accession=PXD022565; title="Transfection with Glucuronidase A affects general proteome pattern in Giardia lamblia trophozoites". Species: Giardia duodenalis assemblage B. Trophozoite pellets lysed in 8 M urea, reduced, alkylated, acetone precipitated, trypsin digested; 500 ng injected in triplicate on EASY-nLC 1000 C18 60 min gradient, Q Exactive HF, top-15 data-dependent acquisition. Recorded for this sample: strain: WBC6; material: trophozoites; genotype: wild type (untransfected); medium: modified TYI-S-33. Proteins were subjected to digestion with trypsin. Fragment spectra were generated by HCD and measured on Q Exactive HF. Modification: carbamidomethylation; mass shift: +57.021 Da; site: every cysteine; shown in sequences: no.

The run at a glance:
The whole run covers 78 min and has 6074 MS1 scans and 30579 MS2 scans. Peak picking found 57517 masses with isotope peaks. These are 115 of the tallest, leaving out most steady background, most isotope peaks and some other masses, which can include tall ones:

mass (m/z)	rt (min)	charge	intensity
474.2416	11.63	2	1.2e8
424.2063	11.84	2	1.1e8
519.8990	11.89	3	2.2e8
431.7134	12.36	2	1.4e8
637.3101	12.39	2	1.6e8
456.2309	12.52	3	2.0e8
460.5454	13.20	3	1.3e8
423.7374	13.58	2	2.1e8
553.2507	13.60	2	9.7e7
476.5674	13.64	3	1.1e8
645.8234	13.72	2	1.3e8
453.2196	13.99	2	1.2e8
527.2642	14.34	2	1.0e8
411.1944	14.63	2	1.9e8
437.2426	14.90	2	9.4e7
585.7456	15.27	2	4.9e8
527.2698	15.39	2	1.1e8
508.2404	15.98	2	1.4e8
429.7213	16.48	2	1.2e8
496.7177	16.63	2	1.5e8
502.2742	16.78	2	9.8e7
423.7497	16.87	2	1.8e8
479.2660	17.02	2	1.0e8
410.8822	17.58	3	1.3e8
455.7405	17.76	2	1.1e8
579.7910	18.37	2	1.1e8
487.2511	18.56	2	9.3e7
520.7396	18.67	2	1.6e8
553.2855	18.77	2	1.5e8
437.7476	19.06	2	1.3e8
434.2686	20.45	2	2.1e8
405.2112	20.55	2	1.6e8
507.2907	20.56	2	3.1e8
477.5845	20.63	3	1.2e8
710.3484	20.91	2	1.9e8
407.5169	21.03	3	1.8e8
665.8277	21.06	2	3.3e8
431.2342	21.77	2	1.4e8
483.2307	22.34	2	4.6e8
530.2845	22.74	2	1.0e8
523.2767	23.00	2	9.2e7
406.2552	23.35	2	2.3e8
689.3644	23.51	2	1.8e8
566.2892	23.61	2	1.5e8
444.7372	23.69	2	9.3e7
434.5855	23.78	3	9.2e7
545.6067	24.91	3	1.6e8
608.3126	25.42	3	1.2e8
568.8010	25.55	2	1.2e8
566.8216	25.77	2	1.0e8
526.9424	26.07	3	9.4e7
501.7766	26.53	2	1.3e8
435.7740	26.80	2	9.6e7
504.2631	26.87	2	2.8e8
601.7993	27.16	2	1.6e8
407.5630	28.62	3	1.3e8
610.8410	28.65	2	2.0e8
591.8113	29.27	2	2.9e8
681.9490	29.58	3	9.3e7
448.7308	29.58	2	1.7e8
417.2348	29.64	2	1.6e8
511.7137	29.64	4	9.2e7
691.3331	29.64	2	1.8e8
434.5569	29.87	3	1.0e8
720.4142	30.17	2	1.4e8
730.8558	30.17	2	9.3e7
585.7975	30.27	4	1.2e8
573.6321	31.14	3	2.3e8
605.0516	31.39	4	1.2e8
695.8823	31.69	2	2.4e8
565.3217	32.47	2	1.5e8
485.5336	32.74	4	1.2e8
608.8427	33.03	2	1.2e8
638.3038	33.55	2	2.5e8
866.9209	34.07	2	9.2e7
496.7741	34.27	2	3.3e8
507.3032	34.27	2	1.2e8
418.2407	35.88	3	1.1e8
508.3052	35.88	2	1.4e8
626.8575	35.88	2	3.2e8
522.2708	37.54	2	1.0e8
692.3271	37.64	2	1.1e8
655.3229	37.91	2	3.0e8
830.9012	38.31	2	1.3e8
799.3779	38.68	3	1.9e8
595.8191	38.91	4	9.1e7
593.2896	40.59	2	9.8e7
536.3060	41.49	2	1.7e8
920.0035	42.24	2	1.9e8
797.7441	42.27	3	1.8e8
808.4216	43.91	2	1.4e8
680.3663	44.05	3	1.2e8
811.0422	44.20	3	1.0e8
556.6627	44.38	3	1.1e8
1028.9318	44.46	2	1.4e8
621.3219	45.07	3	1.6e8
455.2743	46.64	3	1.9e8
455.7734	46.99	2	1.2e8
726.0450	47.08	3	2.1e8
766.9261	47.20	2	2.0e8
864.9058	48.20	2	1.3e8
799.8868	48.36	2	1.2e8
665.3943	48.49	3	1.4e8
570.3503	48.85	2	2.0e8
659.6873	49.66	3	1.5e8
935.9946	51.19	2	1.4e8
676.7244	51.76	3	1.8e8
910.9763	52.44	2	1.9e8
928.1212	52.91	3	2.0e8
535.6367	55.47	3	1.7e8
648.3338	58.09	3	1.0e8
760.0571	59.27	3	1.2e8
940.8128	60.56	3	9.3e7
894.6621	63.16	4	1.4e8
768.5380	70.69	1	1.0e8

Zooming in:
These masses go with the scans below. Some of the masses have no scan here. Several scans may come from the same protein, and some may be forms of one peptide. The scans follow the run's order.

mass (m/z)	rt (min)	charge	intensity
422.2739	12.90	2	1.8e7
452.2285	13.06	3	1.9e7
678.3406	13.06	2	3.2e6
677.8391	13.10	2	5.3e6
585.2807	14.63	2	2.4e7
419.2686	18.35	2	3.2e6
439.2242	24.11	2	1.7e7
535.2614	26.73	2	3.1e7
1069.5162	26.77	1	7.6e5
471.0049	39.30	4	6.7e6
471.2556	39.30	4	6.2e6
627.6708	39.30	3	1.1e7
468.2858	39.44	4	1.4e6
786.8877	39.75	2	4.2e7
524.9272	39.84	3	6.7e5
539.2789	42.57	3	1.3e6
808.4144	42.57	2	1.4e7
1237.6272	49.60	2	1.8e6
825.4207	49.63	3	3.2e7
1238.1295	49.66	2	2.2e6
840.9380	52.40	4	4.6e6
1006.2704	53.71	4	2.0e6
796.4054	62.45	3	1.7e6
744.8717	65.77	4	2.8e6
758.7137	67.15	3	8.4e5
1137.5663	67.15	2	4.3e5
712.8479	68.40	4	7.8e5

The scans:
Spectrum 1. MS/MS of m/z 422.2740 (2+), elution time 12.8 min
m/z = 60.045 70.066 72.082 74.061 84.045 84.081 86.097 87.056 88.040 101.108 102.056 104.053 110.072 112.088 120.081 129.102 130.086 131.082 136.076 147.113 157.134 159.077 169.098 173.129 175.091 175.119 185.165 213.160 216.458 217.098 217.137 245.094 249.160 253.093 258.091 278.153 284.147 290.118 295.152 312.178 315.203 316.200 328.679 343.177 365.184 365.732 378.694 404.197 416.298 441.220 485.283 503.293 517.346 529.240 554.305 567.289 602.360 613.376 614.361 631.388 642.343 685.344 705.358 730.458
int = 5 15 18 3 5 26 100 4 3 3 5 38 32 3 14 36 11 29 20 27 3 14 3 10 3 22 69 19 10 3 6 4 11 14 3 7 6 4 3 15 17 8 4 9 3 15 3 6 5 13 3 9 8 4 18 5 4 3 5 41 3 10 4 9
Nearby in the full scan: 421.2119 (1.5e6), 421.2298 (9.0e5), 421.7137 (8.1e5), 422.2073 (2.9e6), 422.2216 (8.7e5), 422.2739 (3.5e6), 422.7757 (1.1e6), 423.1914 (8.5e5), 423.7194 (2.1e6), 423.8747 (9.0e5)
What each peak is: 86.097 [immonium L/I], 185.165 [a2], 631.388 [y5], 129.102 [y1-18], 147.113 [y1], 84.081 [immonium K-17], 213.160 [b2], 72.082 [immonium V], 365.732 [y6^2], 130.086 [y1-17], 730.458 [y6], 517.346 [y4], 316.200 [y5^2], 614.361 [y5-17], 416.298 [y3], 87.056 [immonium N], 613.376 [y5-18], 101.108 [immonium K], 74.061 [immonium T], 485.283 [int. NTIR], 112.088 [immonium R-17]
Leading candidate: IVNTIRK, 99%
Another precursor seems to contribute: SAMLEHR, charge 2, m/z 422.21; its peaks: 159.077 [b2], 175.119 [y1], 290.118 [b3], 312.178 [y2], 441.220 [y3], 554.305 [y4], 685.344 [y5]

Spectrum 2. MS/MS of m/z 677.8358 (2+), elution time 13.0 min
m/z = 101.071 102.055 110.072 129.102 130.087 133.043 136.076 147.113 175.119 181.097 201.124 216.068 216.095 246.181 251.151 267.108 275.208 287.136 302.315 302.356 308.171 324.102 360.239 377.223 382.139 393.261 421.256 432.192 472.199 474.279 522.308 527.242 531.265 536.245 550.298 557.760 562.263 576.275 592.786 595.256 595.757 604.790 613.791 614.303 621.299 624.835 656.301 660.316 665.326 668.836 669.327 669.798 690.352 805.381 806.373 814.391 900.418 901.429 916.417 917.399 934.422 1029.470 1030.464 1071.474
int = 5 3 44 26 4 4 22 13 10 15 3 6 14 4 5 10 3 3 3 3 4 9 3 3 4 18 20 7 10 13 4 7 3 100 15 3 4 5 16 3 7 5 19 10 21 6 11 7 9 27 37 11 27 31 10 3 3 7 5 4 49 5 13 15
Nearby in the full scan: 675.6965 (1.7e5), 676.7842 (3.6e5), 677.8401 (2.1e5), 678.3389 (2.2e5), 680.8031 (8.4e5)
What each peak is: 536.245 [y9^2], 934.422 [y8], 110.072 [immonium H], 669.327 [p-17^2], 805.381 [y7], 690.352 [y6], 668.836 [p-18^2], 129.102 [y1-18], 621.299 [y11^2], 421.256 [b4], 393.261 [a4], 592.786 [y10^2], 550.298 [b5], 1071.474 [y9], 474.279 [y4], 147.113 [y1], 267.108 [int. HE], 665.326 [b6], 527.242 [y9-18^2], 916.417 [y8-18], 604.790 [b11^2], 576.275 [b10^2], 251.151 [int. IH], 130.087 [y1-17], 917.399 [y8-17], 308.171 [int. GIH], 522.308 [a5], 382.139 [int. HED], 102.055 [immonium E], 360.239 [y3]
Leading candidate: LGIHEDSENRGK, 90%

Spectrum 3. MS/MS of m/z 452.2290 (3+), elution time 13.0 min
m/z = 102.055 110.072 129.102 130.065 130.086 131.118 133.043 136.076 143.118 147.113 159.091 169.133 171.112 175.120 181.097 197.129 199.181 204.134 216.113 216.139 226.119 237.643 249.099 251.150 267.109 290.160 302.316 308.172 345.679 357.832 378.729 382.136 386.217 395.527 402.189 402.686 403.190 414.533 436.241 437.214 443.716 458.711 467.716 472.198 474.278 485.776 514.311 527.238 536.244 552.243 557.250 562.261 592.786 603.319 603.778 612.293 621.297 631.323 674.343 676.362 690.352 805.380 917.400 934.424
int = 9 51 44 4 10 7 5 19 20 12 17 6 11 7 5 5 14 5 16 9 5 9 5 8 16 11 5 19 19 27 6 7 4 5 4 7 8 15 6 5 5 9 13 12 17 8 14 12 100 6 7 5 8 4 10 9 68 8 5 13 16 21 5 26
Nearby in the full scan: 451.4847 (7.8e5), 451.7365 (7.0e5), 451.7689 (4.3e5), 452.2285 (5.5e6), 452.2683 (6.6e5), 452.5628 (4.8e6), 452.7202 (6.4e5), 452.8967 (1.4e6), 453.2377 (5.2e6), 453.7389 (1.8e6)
Same neutral mass as scan 2, at another charge and at about the same time. The peaks in common include scan 2's y1, y4, y6, y7, y8, y9^2, y10^2 and y11^2.
What each peak is: 536.244 [y9^2], 621.297 [y11^2], 110.072 [immonium H], 129.102 [y1-18], 357.832 [y9^3], 934.424 [y8], 805.380 [y7], 143.118 [a2], 345.679 [y6^2], 308.172 [int. GIH], 474.278 [y4], 690.352 [y6], 267.109 [int. HE], 414.533 [y11^3], 467.716 [y8^2], 147.113 [y1], 527.238 [y9-18^2], 171.112 [b2], 130.086 [y1-17], 102.055 [immonium E], 612.293 [y11-18^2], 458.711 [y8-18^2], 237.643 [y4^2], 251.150 [int. IH], 592.786 [y10^2], 403.190 [y7^2], 382.136 [int. HED], 437.214 [int. GIHE], 917.400 [y8-17], 249.099 [int. HE-18], 395.527 [y10^3], 204.134 [y2], 603.319 [y5]
Leading candidate: LGIHEDSENRGK, 99%

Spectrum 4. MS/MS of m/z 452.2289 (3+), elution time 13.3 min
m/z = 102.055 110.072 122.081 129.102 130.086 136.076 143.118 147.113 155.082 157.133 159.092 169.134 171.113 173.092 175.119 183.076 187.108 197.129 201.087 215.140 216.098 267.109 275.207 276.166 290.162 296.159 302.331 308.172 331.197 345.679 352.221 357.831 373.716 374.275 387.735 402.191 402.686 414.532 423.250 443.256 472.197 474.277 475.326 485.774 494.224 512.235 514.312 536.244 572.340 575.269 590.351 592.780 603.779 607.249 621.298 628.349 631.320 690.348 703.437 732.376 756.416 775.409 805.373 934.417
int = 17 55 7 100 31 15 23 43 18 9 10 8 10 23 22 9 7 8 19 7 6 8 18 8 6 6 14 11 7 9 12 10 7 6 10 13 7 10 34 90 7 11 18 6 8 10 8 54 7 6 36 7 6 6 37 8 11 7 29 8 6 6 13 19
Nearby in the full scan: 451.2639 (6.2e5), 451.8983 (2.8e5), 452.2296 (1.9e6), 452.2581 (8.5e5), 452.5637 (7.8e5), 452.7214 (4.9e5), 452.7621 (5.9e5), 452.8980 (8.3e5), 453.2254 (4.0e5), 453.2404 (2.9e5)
The same precursor as scan 3 and at about the same time. The peaks in common include scan 3's y6^2, y7, y8, y9^2, y9^3, y10^2, y11^2 and y11^3.
What each peak is: 129.102 [y1-18], 110.072 [immonium H], 536.244 [y9^2], 147.113 [y1], 621.298 [y11^2], 130.086 [y1-17], 143.118 [a2], 934.417 [y8], 102.055 [immonium E], 805.373 [y7], 308.172 [int. GIH], 474.277 [y4], 357.831 [y9^3], 171.113 [b2], 414.532 [y11^3], 345.679 [y6^2], 690.348 [y6], 187.108 [y2-17], 592.780 [y10^2]
Leading candidate: LGIHEDSENRGK, 99%
Another precursor seems to contribute: EALDTVKK, charge 2, m/z 452.26; its peaks: 201.087 [b2], 275.207 [y2], 374.275 [y3], 475.326 [y4], 590.351 [y5], 703.437 [y6]

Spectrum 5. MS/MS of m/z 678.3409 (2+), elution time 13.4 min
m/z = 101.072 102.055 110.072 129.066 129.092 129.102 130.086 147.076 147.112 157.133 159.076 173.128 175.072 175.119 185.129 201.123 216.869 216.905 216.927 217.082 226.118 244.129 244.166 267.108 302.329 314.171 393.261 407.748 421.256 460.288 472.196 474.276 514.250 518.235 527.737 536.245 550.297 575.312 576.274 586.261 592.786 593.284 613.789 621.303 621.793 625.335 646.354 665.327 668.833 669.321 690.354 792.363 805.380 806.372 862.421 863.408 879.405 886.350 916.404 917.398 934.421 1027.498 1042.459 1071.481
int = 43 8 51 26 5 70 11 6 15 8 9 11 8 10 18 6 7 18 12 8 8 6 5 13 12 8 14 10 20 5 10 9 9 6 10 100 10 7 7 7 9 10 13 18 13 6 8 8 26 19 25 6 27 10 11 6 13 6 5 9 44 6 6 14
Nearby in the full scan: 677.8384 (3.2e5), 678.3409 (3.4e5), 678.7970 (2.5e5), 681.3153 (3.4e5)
What each peak is: 536.245 [y9^2], 129.102 [y1-18], 110.072 [immonium H], 934.421 [y8], 805.380 [y7], 668.833 [p-18^2], 690.354 [y6], 421.256 [b4], 669.321 [p-17^2], 621.303 [y11^2], 147.112 [y1], 1071.481 [y9], 393.261 [a4], 267.108 [int. HE], 130.086 [y1-17], 550.297 [b5], 527.737 [y9-17^2], 593.284 [y10^2 M+1], 474.276 [y4], 592.786 [y10^2], 917.398 [y8-17], 217.082 [int. SE], 102.055 [immonium E], 665.327 [b6], 576.274 [b10^2], 916.404 [y8-18]
Leading candidate: LGIHEDSENRGK isolated at M+1, 99%

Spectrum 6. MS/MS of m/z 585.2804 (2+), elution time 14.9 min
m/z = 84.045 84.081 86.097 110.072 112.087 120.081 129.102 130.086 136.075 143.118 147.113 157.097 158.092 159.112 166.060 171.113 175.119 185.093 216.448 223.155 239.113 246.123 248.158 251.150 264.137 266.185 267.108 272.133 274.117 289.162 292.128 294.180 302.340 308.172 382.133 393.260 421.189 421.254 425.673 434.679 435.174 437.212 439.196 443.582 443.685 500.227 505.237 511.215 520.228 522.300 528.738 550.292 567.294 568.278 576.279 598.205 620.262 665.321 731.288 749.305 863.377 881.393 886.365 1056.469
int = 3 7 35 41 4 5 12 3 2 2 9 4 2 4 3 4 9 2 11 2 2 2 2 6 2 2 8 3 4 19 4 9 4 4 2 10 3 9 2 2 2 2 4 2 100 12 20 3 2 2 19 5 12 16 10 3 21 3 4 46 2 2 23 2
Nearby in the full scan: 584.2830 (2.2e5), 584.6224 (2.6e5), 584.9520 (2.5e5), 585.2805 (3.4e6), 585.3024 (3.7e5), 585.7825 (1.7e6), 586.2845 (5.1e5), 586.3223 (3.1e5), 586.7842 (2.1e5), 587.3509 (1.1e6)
Compared with scan 2, this peptide measures about 185.11 Da lighter. Shared peaks include that scan's b4, b5 and b6. Moved by the same mass: scan 2's y4 to 289.162 (y2 here), y6 to 505.237 (y4 here), y7 to 620.262 (y5 here), y8 to 749.305 (y6 here), y9 to 886.365 (y7 here).
What each peak is: 443.685 [y7^2], 749.305 [y6], 110.072 [immonium H], 86.097 [immonium L/I], 886.365 [y7], 620.262 [y5], 505.237 [y4], 289.162 [y2], 528.738 [y9^2], 500.227 [y8^2], 393.260 [a4], 576.279 [p-18^2], 421.254 [b4], 175.119 [y1], 267.108 [int. HE], 251.150 [int. IH], 550.292 [b5], 731.288 [y6-18], 308.172 [int. GIH], 171.113 [b2], 112.087 [immonium R-17], 665.321 [b6], 272.133 [y2-17], 84.045 [immonium E-18], 223.155 [int. IH-28], 266.185 [b3-18], 434.679 [y7-18^2], 522.300 [a5], 382.133 [int. HED], 437.212 [int. GIHE], 520.228 [y9-17^2], 881.393 [b8], 1056.469 [y9], 143.118 [a2], 158.092 [y1-17], 435.174 [y7-17^2], 239.113 [int. HE-28]
Leading candidate: LGIHEDSENR, 99%

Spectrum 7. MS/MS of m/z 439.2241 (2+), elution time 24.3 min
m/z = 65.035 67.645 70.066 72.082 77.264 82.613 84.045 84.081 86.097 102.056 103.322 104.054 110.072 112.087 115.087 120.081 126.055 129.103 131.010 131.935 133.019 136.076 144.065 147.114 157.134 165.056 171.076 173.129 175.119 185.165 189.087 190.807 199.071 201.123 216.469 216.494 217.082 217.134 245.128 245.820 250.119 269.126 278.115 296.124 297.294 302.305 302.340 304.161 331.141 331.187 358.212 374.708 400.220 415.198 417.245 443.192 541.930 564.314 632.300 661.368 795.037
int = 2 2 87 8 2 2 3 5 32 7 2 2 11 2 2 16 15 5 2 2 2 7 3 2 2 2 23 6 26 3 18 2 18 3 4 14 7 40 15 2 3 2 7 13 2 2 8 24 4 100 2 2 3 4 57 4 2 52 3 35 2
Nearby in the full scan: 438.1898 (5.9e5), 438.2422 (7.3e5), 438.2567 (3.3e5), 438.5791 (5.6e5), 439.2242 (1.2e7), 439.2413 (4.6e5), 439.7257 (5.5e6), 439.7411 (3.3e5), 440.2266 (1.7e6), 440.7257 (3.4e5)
What each peak is: 331.187 [y5^2], 70.066 [immonium P], 417.245 [y3], 564.314 [y4], 217.134 [int. PF-28], 661.368 [y5], 86.097 [immonium L/I], 175.119 [y1], 304.161 [y2], 199.071 [b2-18], 189.087 [a2], 120.081 [immonium F], 245.128 [int. PF], 296.124 [b3-18], 102.056 [a1], 217.082 [b2], 443.192 [b4-18], 84.045 [immonium E-18], 400.220 [y3-17], 358.212 [int. PFL], 112.087 [immonium R-17]
Leading candidate: ESPFLER, 99%

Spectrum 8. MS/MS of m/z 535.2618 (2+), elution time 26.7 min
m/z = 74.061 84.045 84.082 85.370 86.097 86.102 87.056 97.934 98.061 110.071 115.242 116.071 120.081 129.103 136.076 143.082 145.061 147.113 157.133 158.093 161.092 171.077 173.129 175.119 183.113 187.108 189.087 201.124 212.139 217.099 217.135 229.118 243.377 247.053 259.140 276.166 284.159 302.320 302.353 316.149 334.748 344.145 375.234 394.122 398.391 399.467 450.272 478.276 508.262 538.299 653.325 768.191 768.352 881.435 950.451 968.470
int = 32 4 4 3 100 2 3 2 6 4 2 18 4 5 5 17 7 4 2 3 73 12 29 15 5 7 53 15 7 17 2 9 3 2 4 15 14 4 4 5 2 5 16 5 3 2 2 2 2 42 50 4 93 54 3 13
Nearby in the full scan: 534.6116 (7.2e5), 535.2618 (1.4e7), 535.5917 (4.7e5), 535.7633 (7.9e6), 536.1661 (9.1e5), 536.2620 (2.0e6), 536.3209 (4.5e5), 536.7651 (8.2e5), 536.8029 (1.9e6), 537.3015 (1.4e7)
What each peak is: 86.097 [immonium L/I], 768.352 [y6], 161.092 [a2], 881.435 [y7], 189.087 [b2], 653.325 [y5], 538.299 [y4], 74.061 [a1], 173.129 [int. SL-28], 375.234 [y3], 276.166 [y2], 201.124 [int. SL], 175.119 [y1], 284.159 [b3-18], 968.470 [y8], 171.077 [b2-18], 229.118 [int. LD], 136.076 [immonium Y], 344.145 [int. LDD], 394.122 [int. DDY], 316.149 [int. SLD], 183.113 [int. SL-18], 259.140 [y2-17], 950.451 [y8-18], 158.093 [y1-17]
Leading candidate: TSLDDYVTR, 99%

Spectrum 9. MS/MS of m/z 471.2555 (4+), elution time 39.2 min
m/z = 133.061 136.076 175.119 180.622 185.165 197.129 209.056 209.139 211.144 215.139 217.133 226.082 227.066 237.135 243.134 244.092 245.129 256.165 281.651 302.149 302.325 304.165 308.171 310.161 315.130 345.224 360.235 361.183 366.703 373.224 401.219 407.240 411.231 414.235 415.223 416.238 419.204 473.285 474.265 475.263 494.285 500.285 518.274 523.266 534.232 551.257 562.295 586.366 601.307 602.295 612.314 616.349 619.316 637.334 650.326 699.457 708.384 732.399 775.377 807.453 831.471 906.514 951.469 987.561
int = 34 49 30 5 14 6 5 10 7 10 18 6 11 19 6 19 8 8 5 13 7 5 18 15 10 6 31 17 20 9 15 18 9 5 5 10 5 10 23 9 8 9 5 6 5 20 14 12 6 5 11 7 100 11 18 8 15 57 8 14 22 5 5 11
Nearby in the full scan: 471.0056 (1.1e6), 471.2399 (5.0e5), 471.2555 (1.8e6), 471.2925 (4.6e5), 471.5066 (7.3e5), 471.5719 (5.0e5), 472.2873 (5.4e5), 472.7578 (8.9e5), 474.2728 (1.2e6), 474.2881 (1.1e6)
What each peak is: 619.316 [y6], 732.399 [y7], 360.235 [y3], 175.119 [y1], 831.471 [y8], 366.703 [y7^2], 551.257 [b5], 237.135 [int. VH], 244.092 [b2], 407.240 [int. AVHV], 650.326 [b6], 308.171 [int. AVH], 217.133 [int. PF-28], 310.161 [y6^2], 401.219 [int. VPFG], 562.295 [y5], 302.149 [int. PFG], 987.561 [y10], 227.066 [b2-17], 416.238 [y8^2], 209.139 [int. VH-28], 315.130 [b3], 475.263 [y4], 500.285 [int. PFGVV], 411.231 [y12^3], 245.129 [int. PF], 494.285 [y10^2], 256.165 [int. GVV], 616.349 [y12^2], 226.082 [b2-18], 197.129 [int. VP], 601.307 [y6-18], 523.266 [a5], 534.232 [b5-17], 281.651 [y5^2], 951.469 [b9], 180.622 [y3^2], 304.165 [int. FGV], 602.295 [y6-17]
Leading candidate: DQAVHVPFGVVLGSDGKR isolated at M+1, 99%

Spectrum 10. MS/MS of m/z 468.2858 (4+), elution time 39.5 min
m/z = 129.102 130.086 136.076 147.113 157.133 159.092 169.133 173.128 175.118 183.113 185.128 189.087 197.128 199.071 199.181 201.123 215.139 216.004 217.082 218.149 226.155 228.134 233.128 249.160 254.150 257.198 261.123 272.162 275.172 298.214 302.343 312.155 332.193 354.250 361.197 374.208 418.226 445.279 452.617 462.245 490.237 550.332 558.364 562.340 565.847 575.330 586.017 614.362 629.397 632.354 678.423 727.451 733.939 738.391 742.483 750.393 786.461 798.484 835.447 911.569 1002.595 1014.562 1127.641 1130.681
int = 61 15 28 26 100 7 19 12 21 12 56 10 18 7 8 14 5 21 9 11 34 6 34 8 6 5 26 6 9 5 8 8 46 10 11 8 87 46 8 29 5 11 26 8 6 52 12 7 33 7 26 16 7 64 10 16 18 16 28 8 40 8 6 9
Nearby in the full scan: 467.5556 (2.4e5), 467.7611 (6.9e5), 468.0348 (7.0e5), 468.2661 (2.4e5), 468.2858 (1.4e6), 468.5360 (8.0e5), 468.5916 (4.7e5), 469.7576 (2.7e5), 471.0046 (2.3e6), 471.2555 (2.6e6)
What each peak is: 157.133 [a2], 129.102 [y1-18], 185.128 [b2], 445.279 [y5], 332.193 [y4], 1002.595 [y10], 226.155 [int. PK], 233.128 [int. PY-28], 629.397 [y7], 136.076 [immonium Y], 558.364 [y6], 261.123 [int. PY], 678.423 [y13^2], 147.113 [y1], 786.461 [y15^2], 727.451 [int. PKKPYL], 130.086 [y1-17], 201.123 [y2-17], 586.017 [y17^3], 218.149 [y2], 742.483 [y8], 189.087 [int. SE-28], 354.250 [int. PKK], 275.172 [y3], 1130.681 [y11], 217.082 [int. SE], 452.617 [y13^3], 562.340 [y16^3], 374.208 [int. PYL], 614.362 [int. PKKPY], 199.071 [int. SE-18], 733.939 [y14-18^2], 272.162 [int. ALS], 565.847 [y11^2], 1127.641 [b10], 254.150 [int. ALS-18], 228.134 [int. LGG], 257.198 [int. KK], 298.214 [b3]
Leading candidate: IALSEPKKPYLAILGGAK isolated at M+1, 99%

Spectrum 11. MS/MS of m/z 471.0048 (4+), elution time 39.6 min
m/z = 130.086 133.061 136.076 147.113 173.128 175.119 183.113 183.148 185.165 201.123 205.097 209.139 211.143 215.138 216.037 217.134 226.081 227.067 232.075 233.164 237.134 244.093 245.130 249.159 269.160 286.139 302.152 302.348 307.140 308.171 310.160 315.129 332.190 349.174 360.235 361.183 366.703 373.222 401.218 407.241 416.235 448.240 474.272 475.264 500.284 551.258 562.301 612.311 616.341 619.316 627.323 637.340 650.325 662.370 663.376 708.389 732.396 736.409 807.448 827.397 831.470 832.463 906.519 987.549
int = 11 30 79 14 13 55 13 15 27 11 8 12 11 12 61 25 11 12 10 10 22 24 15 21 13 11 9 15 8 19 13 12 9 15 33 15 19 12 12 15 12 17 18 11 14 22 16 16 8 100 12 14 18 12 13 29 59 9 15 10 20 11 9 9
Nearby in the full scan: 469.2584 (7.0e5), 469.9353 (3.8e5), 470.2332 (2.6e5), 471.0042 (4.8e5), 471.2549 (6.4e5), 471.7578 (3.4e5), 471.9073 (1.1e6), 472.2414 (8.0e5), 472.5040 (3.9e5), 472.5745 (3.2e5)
What each peak is: 619.316 [y6], 732.396 [y7], 175.119 [y1], 360.235 [y3], 244.093 [b2], 551.258 [b5], 831.470 [y8], 366.703 [y7^2], 308.171 [int. AVH], 650.325 [b6], 562.301 [y5], 407.241 [int. AVHV], 500.284 [int. PFGVV], 310.160 [y6^2], 315.129 [b3], 401.218 [int. VPFG], 416.235 [y8^2], 227.067 [b2-17], 475.264 [y4], 226.081 [b2-18], 987.549 [y10], 302.152 [int. PFG], 616.341 [y12^2]
Leading candidate: DQAVHVPFGVVLGSDGKR, 99%

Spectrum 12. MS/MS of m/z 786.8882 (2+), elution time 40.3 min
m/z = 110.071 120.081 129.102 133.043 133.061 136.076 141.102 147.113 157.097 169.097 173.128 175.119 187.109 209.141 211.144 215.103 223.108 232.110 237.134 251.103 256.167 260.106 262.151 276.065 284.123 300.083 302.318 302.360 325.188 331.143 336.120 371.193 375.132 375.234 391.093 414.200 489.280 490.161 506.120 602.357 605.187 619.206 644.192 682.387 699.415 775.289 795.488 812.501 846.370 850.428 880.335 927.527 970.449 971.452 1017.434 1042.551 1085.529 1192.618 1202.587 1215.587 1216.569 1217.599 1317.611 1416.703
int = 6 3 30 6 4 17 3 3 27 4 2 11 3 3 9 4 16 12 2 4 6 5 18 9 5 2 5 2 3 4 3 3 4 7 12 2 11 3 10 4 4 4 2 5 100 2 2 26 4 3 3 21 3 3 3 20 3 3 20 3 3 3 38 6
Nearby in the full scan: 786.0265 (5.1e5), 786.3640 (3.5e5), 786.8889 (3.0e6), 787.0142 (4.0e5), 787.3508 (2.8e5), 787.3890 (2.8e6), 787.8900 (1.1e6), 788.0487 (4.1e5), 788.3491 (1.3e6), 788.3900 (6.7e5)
What each peak is: 699.415 [y6], 1317.611 [y11], 129.102 [a2], 157.097 [b2], 812.501 [y7], 927.527 [y8], 1202.587 [y10], 1042.551 [y9], 262.151 [y2], 391.093 [int. DCD], 489.280 [y4], 175.119 [y1], 506.120 [int. DCDD], 276.065 [int. DC], 211.144 [int. LP], 375.234 [y3], 256.167 [b3], 133.043 [immonium C(cam)], 682.387 [y6-17], 215.103 [int. VD], 375.132 [int. VDC], 602.357 [y5], 325.188 [int. PLN], 371.193 [b4], 490.161 [int. VDCD], 187.109 [int. VD-28]
Leading candidate: GVVDCDDLPLNISR, 99%

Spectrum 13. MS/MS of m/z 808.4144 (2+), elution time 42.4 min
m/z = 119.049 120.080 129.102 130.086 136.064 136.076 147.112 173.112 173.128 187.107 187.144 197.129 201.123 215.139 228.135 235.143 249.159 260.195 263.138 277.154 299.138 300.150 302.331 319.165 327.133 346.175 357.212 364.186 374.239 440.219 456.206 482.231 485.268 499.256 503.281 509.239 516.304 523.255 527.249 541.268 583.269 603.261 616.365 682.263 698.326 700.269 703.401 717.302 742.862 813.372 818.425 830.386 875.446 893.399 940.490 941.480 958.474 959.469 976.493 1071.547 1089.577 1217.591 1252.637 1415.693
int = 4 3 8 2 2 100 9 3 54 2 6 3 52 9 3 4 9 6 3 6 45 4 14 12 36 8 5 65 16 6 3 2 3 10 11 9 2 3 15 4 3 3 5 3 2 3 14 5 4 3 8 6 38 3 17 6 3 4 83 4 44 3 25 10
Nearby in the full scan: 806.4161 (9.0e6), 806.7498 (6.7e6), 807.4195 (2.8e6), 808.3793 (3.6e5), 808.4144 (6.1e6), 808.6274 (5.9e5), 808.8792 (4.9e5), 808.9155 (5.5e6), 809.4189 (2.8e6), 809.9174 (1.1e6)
What each peak is: 136.076 [immonium Y], 976.493 [y9], 364.186 [b3], 173.128 [a2], 201.123 [b2], 299.138 [int. YY-28], 1089.577 [y10], 875.446 [y8], 327.133 [int. YY], 1252.637 [y11], 374.239 [y3], 527.249 [b4], 703.401 [y6], 503.281 [y4], 499.256 [a4], 1415.693 [y12], 147.112 [y1], 509.239 [b4-18], 249.159 [int. IY-28], 215.139 [int. IT], 346.175 [b3-18], 129.102 [y1-18], 818.425 [y7], 277.154 [int. IY], 440.219 [int. IYY], 187.144 [int. IT-28], 260.195 [y2], 616.365 [y5], 357.212 [y3-17], 959.469 [y9-17], 541.268 [int. YYIT], 228.135 [int. NL], 958.474 [y9-18], 485.268 [y4-18], 197.129 [int. IT-18], 130.086 [y1-17]
Leading candidate: SIYYITGDSLENLK, 99%

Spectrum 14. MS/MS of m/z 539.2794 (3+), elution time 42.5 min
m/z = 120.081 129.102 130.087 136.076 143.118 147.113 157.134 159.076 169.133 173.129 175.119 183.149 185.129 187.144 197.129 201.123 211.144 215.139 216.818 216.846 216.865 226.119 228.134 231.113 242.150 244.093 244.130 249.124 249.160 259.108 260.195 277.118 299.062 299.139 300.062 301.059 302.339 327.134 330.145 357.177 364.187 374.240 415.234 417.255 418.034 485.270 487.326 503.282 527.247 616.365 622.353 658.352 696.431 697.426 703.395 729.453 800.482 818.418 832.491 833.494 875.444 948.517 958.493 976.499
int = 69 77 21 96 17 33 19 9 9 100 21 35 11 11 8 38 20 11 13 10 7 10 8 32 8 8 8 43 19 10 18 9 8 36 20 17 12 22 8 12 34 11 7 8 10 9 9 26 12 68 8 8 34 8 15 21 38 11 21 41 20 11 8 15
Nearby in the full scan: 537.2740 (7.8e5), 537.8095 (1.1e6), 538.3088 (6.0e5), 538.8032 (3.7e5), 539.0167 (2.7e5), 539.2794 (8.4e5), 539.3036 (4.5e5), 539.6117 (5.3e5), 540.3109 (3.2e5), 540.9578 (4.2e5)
Same neutral mass as scan 13, in a different charge state and at about the same time. Shared peaks include that scan's y2, y3, y4, y5, y6, y7, y8 and y9.
What each peak is: 173.129 [a2], 136.076 [immonium Y], 129.102 [y1-18], 616.365 [y5], 201.123 [b2], 364.187 [b3], 147.113 [y1], 503.282 [y4], 130.087 [y1-17], 875.444 [y8], 260.195 [y2], 703.395 [y6], 976.499 [y9], 357.177 [int. LEN], 527.247 [b4], 818.418 [y7], 374.240 [y3], 485.270 [y4-18], 958.493 [y9-18]
Leading candidate: SIYYITGDSLENLK, 99%

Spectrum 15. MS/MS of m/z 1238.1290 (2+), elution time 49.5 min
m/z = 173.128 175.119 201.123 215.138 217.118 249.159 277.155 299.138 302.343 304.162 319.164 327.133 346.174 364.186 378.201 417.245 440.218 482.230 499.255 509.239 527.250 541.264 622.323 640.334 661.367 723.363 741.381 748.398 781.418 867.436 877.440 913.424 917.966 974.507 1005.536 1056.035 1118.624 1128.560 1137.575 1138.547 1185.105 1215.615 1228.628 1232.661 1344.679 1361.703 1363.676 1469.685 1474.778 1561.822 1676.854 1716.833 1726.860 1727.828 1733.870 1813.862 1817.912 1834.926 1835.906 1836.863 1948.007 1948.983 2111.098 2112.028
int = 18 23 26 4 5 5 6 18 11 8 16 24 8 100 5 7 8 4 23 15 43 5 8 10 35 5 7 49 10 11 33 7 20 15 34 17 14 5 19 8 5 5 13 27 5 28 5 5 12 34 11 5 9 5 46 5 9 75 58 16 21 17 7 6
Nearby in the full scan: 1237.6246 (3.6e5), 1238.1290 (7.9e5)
What each peak is: 364.186 [b3], 1834.926 [y16], 748.398 [y6], 1733.870 [y15], 527.250 [b4], 661.367 [y5], 1561.822 [y13], 1005.536 [y8], 877.440 [y7], 1361.703 [y11], 1232.661 [y10], 201.123 [b2], 327.133 [int. YY], 499.255 [a4], 175.119 [y1], 1948.007 [y17], 917.966 [y16^2], 1137.575 [y19^2], 299.138 [int. YY-28], 173.128 [a2], 1056.035 [y18^2], 974.507 [y17^2], 509.239 [b4-18], 1118.624 [y9], 1228.628 [p-18^2], 1474.778 [y12], 1676.854 [y14], 867.436 [y15^2], 640.334 [b5], 781.418 [y13^2], 1726.860 [b15], 622.323 [b5-18], 304.162 [y2], 440.218 [int. IYY], 346.174 [b3-18], 741.381 [b6], 417.245 [y3], 913.424 [b8], 277.155 [int. IY], 1344.679 [y11-17], 723.363 [b6-18], 1185.105 [y20-18^2], 1716.833 [y15-17], 378.201 [int. YIT], 541.264 [int. YYIT], 1128.560 [y19-18^2], 249.159 [int. IY-28], 215.138 [int. IT]
Leading candidate: SIYYITGDSLENLKESPFLER isolated at M+1, 99%

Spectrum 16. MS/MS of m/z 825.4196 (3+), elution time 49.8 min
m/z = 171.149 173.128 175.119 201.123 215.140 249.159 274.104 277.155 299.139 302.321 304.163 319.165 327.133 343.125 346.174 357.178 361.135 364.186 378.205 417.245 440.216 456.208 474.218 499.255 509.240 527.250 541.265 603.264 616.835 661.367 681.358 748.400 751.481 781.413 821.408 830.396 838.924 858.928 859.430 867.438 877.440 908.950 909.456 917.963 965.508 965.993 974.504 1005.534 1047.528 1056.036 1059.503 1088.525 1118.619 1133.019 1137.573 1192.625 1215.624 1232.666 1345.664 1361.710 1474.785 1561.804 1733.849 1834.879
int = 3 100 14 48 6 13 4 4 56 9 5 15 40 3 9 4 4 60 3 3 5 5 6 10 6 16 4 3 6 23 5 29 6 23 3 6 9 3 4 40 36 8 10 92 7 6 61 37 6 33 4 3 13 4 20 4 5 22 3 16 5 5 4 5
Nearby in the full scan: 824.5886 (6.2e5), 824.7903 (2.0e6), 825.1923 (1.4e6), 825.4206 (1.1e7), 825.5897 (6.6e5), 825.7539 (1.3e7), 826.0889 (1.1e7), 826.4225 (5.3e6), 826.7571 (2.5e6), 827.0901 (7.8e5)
Relative to scan 14, the neutral mass is about 858.42 Da heavier. The peaks in common include scan 14's b2, b3 and b4. Shifted by that mass: scan 14's y1 to 1005.534 (y8 here), y2 to 1118.619 (y9 here), y3 to 1232.666 (y10 here), y4 to 1361.710 (y11 here), y5 to 1474.785 (y12 here).
What each peak is: 173.128 [a2], 917.963 [y16^2], 974.504 [y17^2], 364.186 [b3], 299.139 [int. YY-28], 201.123 [b2], 327.133 [int. YY], 867.438 [y15^2], 1005.534 [y8], 877.440 [y7], 1056.036 [y18^2], 748.400 [y6], 781.413 [y13^2], 661.367 [y5], 1232.666 [y10], 1137.573 [y19^2], 527.250 [b4], 1361.710 [y11], 175.119 [y1], 1118.619 [y9], 249.159 [int. IY-28], 909.456 [y16-17^2], 499.255 [a4], 838.924 [y14^2], 346.174 [b3-18], 908.950 [y16-18^2], 616.835 [y10^2], 215.140 [int. IT], 509.240 [b4-18], 1047.528 [y18-17^2], 965.993 [y17-17^2], 681.358 [y11^2], 304.163 [y2], 440.216 [int. IYY], 1474.785 [y12], 277.155 [int. IY], 859.430 [y7-18], 274.104 [int. TGD], 361.135 [int. TGDS], 357.178 [int. LEN], 541.265 [int. YYIT], 417.245 [y3], 378.205 [int. YIT], 858.928 [y15-17^2]
Leading candidate: SIYYITGDSLENLKESPFLER, 99%

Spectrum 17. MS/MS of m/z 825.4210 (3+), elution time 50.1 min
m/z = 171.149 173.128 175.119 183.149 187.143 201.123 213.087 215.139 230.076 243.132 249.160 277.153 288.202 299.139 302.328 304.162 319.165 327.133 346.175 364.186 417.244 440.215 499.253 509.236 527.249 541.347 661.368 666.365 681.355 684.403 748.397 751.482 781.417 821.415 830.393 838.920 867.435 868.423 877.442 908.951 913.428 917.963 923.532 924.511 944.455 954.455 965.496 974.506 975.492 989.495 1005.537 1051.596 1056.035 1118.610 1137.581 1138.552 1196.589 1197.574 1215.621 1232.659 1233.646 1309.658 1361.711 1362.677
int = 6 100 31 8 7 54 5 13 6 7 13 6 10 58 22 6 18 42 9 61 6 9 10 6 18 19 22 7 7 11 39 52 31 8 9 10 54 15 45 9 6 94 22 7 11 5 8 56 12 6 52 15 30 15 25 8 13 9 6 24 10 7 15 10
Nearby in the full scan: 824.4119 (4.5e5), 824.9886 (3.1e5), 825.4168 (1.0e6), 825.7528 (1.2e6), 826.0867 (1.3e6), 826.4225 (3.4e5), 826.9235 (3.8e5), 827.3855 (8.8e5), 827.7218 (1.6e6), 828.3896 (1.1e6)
The same precursor as scan 16 and at about the same time. Shared peaks include that scan's y11, y11^2, y13^2, y14^2, y15^2, y16^2, y17^2 and y18^2.
What each peak is: 173.128 [a2], 917.963 [y16^2], 364.186 [b3], 299.139 [int. YY-28], 974.506 [y17^2], 867.435 [y15^2], 201.123 [b2], 1005.537 [y8], 877.442 [y7], 327.133 [int. YY], 748.397 [y6], 175.119 [y1], 781.417 [y13^2], 1056.035 [y18^2], 1232.659 [y10], 661.368 [y5], 527.249 [b4], 1361.711 [y11], 1118.610 [y9], 215.139 [int. IT], 249.160 [int. IY-28], 499.253 [a4], 838.920 [y14^2], 346.175 [b3-18], 908.951 [y16-18^2], 440.215 [int. IYY], 965.496 [y17-18^2], 243.132 [int. LE], 681.355 [y11^2], 187.143 [int. IT-28], 509.236 [b4-18], 417.244 [y3], 304.162 [y2], 913.428 [b8], 277.153 [int. IY]
Leading candidate: SIYYITGDSLENLKESPFLER, 99%

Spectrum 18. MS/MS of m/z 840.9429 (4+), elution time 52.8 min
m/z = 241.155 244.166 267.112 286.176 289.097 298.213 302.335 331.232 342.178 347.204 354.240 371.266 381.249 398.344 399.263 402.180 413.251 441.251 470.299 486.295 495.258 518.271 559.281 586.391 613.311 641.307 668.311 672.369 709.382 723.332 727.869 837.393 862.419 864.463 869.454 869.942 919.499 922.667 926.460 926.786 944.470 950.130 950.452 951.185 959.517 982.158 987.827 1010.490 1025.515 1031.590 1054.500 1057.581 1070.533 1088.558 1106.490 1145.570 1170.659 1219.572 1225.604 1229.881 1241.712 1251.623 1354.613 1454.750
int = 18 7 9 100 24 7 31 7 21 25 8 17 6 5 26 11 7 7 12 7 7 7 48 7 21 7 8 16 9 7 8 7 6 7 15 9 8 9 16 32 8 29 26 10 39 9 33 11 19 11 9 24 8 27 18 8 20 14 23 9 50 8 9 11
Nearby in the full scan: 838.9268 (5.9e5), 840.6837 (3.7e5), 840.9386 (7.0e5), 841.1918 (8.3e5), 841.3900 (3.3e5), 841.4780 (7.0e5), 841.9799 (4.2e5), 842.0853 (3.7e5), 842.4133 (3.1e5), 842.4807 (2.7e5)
What each peak is: none made
Leading candidate: no peptide assigned
Several fragments fit a peptide of similar m/z: TALILAAENCHTEVVGLLTQHESSLLPDATR, charge 4, m/z 840.69; its peaks: 286.176 [b3], 347.204 [y3], 399.263 [b4], 559.281 [y5], 672.369 [y6], 959.517 [y9], 1088.558 [y10]

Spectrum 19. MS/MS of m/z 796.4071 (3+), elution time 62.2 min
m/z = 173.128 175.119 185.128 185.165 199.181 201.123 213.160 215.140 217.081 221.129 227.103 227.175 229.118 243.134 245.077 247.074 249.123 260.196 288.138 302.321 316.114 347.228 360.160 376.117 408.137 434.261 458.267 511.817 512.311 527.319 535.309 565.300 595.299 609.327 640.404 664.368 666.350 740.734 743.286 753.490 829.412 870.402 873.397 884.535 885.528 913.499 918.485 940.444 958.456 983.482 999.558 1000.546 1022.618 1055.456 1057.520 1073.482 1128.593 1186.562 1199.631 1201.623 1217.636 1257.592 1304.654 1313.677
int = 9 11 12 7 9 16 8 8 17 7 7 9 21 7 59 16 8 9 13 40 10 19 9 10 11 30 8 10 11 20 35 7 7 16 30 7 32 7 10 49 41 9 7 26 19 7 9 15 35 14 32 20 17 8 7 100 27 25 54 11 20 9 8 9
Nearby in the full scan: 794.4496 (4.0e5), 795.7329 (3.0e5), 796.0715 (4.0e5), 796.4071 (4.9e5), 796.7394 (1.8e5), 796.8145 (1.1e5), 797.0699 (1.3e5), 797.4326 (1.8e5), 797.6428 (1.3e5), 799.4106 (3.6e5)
What each peak is: 1073.482 [y9], 245.077 [int. DE], 1199.631 [b11], 753.490 [b7], 829.412 [y7], 958.456 [y8], 535.309 [y5], 999.558 [b9], 666.350 [y6], 434.261 [y4], 640.404 [b6], 1128.593 [b10], 884.535 [b8], 1186.562 [y10], 229.118 [int. EV], 527.319 [b5], 347.228 [y3], 217.081 [int. DE-28], 201.123 [int. SL], 247.074 [int. MD], 940.444 [y8-18], 185.128 [int. AI], 408.137 [int. DEY], 376.117 [int. MDE], 316.114 [int. DEA], 173.128 [int. SL-28], 227.175 [int. LL], 260.196 [y2], 1257.592 [y11], 199.181 [int. LL-28], 360.160 [int. LMD], 215.140 [int. IE-28], 213.160 [int. VL], 185.165 [int. VL-28], 873.397 [y15^2], 243.134 [int. IE]
Leading candidate: KGIEVLLMDEAIDEYMTSSLK isolated at M+2, 99%

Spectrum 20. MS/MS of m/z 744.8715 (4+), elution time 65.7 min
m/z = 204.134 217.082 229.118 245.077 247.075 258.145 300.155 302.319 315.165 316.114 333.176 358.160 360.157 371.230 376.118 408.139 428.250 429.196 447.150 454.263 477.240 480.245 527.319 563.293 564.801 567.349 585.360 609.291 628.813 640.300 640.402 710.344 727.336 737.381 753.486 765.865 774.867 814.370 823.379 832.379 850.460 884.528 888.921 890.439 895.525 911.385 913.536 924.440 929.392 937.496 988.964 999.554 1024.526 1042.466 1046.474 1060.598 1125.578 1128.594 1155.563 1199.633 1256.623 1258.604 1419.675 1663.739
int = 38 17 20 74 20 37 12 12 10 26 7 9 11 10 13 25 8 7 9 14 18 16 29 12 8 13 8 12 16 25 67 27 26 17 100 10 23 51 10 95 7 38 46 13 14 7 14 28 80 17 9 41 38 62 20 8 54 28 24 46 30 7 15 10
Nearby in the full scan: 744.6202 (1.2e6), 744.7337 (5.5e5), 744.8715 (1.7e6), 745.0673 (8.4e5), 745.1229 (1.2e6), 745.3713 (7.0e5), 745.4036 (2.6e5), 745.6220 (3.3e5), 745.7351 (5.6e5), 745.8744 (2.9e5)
What each peak is: 753.486 [b7], 832.379 [y14^2], 245.077 [int. DE], 640.402 [b6], 1125.578 [y10], 1199.633 [b11], 888.921 [y15^2], 999.554 [b9], 1024.526 [y9], 884.528 [b8], 204.134 [y2], 258.145 [int. KE], 1256.623 [y11], 527.319 [b5], 924.440 [y16^2], 1128.594 [b10], 710.344 [y12^2], 316.114 [int. DEA], 408.139 [int. DEY], 774.867 [y13^2], 247.075 [int. MD], 229.118 [int. EV], 1046.474 [y18^2], 217.082 [int. DE-28], 737.381 [y6], 937.496 [y8], 628.813 [y11^2], 480.245 [y4], 1419.675 [y12], 376.118 [int. MDE], 300.155 [int. GIE], 609.291 [y5], 563.293 [y10^2], 360.157 [int. LMD], 371.230 [int. LKE], 765.865 [y13-18^2], 1663.739 [y14], 315.165 [y3-18], 823.379 [y14-18^2], 358.160 [int. IDE], 988.964 [y17^2], 428.250 [b4], 564.801 [b10^2], 429.196 [int. DEAI], 850.460 [y7], 333.176 [y3]
Leading candidate: KGIEVLLMDEAIDEYMTSSLKEFEGK isolated at M+1, 99%

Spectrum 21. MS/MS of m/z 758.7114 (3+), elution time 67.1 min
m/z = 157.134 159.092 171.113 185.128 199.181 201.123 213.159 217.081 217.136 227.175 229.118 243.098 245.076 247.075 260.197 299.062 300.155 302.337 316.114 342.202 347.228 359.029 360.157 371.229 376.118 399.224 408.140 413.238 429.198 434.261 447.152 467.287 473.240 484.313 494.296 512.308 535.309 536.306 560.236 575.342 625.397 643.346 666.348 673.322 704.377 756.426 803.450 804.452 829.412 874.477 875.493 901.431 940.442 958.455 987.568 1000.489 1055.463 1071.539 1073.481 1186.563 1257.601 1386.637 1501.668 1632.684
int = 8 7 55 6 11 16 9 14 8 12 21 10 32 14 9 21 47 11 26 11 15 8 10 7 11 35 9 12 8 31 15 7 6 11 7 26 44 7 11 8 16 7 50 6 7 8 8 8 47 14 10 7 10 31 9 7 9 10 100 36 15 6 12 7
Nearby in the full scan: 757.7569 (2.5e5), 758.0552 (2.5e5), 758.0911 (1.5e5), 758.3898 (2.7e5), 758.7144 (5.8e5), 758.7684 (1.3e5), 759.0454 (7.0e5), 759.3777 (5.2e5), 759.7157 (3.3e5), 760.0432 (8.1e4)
What each peak is: 1073.481 [y9], 171.113 [b2], 666.348 [y6], 300.155 [b3], 829.412 [y7], 535.309 [y5], 1186.563 [y10], 399.224 [b4], 245.076 [int. DE], 434.261 [y4], 958.455 [y8], 316.114 [int. DEA], 512.308 [b5], 229.118 [int. EV], 201.123 [int. SL], 625.397 [b6], 347.228 [y3], 1257.601 [y11], 217.081 [int. DE-28], 1501.668 [y13], 227.175 [int. LL], 342.202 [int. IEV], 199.181 [int. LL-28], 484.313 [a5], 940.442 [y8-18], 260.197 [y2], 1055.463 [y9-18], 213.159 [int. VL], 408.140 [int. DEY], 157.134 [int. AI-28], 429.198 [int. DEAI], 371.229 [a4], 494.296 [b5-18], 185.128 [int. AI], 1386.637 [y12]
Leading candidate: GIEVLLM[Oxidation]DEAIDEYMTSSLK isolated at M+1, 90%

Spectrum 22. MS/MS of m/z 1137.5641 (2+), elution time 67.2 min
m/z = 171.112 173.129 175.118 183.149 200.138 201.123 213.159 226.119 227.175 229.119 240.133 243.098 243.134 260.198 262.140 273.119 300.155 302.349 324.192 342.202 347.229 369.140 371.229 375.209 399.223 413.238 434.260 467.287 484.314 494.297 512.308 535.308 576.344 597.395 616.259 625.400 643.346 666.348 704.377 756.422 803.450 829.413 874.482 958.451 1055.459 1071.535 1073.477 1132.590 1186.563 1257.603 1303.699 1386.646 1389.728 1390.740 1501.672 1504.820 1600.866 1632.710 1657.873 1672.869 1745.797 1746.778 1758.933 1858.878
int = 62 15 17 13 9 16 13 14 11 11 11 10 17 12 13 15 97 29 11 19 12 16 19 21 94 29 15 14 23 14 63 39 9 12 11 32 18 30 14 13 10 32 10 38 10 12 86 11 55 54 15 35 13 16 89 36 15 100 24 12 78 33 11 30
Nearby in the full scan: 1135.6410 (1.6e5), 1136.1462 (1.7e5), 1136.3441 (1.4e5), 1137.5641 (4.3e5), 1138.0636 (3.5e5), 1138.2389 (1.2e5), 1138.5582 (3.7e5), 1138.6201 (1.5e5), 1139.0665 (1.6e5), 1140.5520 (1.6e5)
What each peak is: 300.155 [b3], 399.223 [b4], 1501.672 [y13], 1073.477 [y9], 512.308 [b5], 171.112 [b2], 1186.563 [y10], 1257.603 [y11], 535.308 [y5], 958.451 [y8], 1386.646 [y12], 829.413 [y7], 666.348 [y6], 484.314 [a5], 342.202 [int. IEV], 371.229 [a4], 243.134 [int. IE], 201.123 [int. SL], 173.129 [int. SL-28], 434.260 [y4], 494.297 [b5-18], 213.159 [int. VL], 260.198 [y2], 347.229 [y3], 324.192 [int. IEV-18], 229.119 [int. EV], 227.175 [int. LL]
Leading candidate: GIEVLLM[Oxidation]DEAIDEYMTSSLK isolated at M+1, 90%

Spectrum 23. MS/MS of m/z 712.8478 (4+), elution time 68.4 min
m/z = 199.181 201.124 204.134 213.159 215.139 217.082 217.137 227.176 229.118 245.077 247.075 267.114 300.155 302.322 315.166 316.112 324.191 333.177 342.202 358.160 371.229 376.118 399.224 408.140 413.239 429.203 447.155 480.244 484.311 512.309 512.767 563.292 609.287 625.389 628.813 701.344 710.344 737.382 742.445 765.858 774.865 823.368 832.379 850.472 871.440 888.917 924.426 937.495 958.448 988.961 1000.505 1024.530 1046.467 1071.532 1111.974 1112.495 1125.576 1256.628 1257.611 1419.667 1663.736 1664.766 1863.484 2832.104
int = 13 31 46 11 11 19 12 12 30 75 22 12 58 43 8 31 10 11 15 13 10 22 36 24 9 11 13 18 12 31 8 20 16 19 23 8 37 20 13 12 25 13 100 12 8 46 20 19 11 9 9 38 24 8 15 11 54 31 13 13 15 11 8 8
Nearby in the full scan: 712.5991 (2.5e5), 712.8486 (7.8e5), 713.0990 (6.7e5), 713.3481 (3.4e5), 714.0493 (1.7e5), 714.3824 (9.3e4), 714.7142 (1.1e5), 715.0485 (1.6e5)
What each peak is: 832.379 [y14^2], 245.077 [int. DE], 300.155 [b3], 1125.576 [y10], 204.134 [y2], 888.917 [y15^2], 1024.530 [y9], 710.344 [y12^2], 399.224 [b4], 201.124 [int. SL], 512.309 [b5], 1256.628 [y11], 316.112 [int. DEA], 229.118 [int. EV], 774.865 [y13^2], 408.140 [int. DEY], 1046.467 [y18^2], 628.813 [y11^2], 376.118 [int. MDE], 247.075 [int. MD], 563.292 [y10^2], 737.382 [y6], 217.082 [int. DE-28], 937.495 [y8], 625.389 [b6], 480.244 [y4], 609.287 [y5], 342.202 [int. IEV], 1663.736 [y14], 199.181 [int. LL-28], 823.368 [y14-18^2], 1419.667 [y12], 358.160 [int. IDE], 447.155 [int. MDEA], 765.858 [y13-18^2], 484.311 [a5], 850.472 [y7], 227.176 [int. LL], 213.159 [int. VL], 333.177 [y3], 371.229 [a4], 324.191 [int. IEV-18], 1000.505 [b9], 988.961 [y17^2], 701.344 [y12-18^2], 1071.532 [b10], 315.166 [y3-18], 512.767 [y9^2]
Leading candidate: GIEVLLMDEAIDEYMTSSLKEFEGK isolated at M+1, 99%

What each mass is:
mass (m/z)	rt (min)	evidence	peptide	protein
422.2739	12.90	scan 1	IVNTIRK	Heat shock protein HSP 90-alpha (A0A132NU17)
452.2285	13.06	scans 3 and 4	LGIHEDSENRGK	Heat shock protein HSP 90-alpha (A0A132NU17)
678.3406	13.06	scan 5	LGIHEDSENRGK isolated at M+1	Heat shock protein HSP 90-alpha (A0A132NU17)
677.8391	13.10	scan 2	LGIHEDSENRGK	Heat shock protein HSP 90-alpha (A0A132NU17)
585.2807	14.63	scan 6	LGIHEDSENR	Heat shock protein HSP 90-alpha (A0A132NU17)
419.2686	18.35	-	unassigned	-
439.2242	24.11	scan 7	ESPFLER	Heat shock protein HSP 90-alpha (A0A132NU17)
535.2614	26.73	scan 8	TSLDDYVTR	Heat shock protein HSP 90-alpha (A0A132NU17)
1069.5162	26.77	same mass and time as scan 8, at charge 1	TSLDDYVTR	Heat shock protein HSP 90-alpha (A0A132NU17)
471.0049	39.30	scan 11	DQAVHVPFGVVLGSDGKR	-
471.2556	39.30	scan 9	DQAVHVPFGVVLGSDGKR isolated at M+1	-
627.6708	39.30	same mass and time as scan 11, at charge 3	DQAVHVPFGVVLGSDGKR	-
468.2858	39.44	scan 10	IALSEPKKPYLAILGGAK isolated at M+1	-
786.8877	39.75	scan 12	GVVDCDDLPLNISR	Heat shock protein HSP 90-alpha (A0A132NU17)
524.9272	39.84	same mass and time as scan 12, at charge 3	GVVDCDDLPLNISR	Heat shock protein HSP 90-alpha (A0A132NU17)
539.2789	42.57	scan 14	SIYYITGDSLENLK	Heat shock protein HSP 90-alpha (A0A132NU17)
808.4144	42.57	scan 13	SIYYITGDSLENLK	Heat shock protein HSP 90-alpha (A0A132NU17)
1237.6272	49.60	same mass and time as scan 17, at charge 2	SIYYITGDSLENLKESPFLER	Heat shock protein HSP 90-alpha (A0A132NU17)
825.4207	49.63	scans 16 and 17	SIYYITGDSLENLKESPFLER	Heat shock protein HSP 90-alpha (A0A132NU17)
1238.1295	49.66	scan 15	SIYYITGDSLENLKESPFLER isolated at M+1	Heat shock protein HSP 90-alpha (A0A132NU17)
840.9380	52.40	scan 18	unassigned	-
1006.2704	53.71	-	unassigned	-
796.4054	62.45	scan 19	KGIEVLLMDEAIDEYMTSSLK isolated at M+2	Heat shock protein HSP 90-alpha (A0A132NU17)
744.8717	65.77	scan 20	KGIEVLLMDEAIDEYMTSSLKEFEGK isolated at M+1	Heat shock protein HSP 90-alpha (A0A132NU17)
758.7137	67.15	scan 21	GIEVLLM[Oxidation]DEAIDEYMTSSLK isolated at M+1	Heat shock protein HSP 90-alpha (A0A132NU17)
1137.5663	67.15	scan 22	GIEVLLM[Oxidation]DEAIDEYMTSSLK isolated at M+1	Heat shock protein HSP 90-alpha (A0A132NU17)
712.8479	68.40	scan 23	GIEVLLMDEAIDEYMTSSLKEFEGK isolated at M+1	Heat shock protein HSP 90-alpha (A0A132NU17)

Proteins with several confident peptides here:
- Scans 1, 2, 3, 4, 5, 6, 7, 8, 12, 13, 14, 15, 16, 17, 19, 20, 21, 22 and 23: 12 peptides of Heat shock protein HSP 90-alpha (QR46_2446, A0A132NU17). These scans cover residues 41-54, 62-68, 101-112, 129-137, 144-164 and 168-193 of its 379 residues.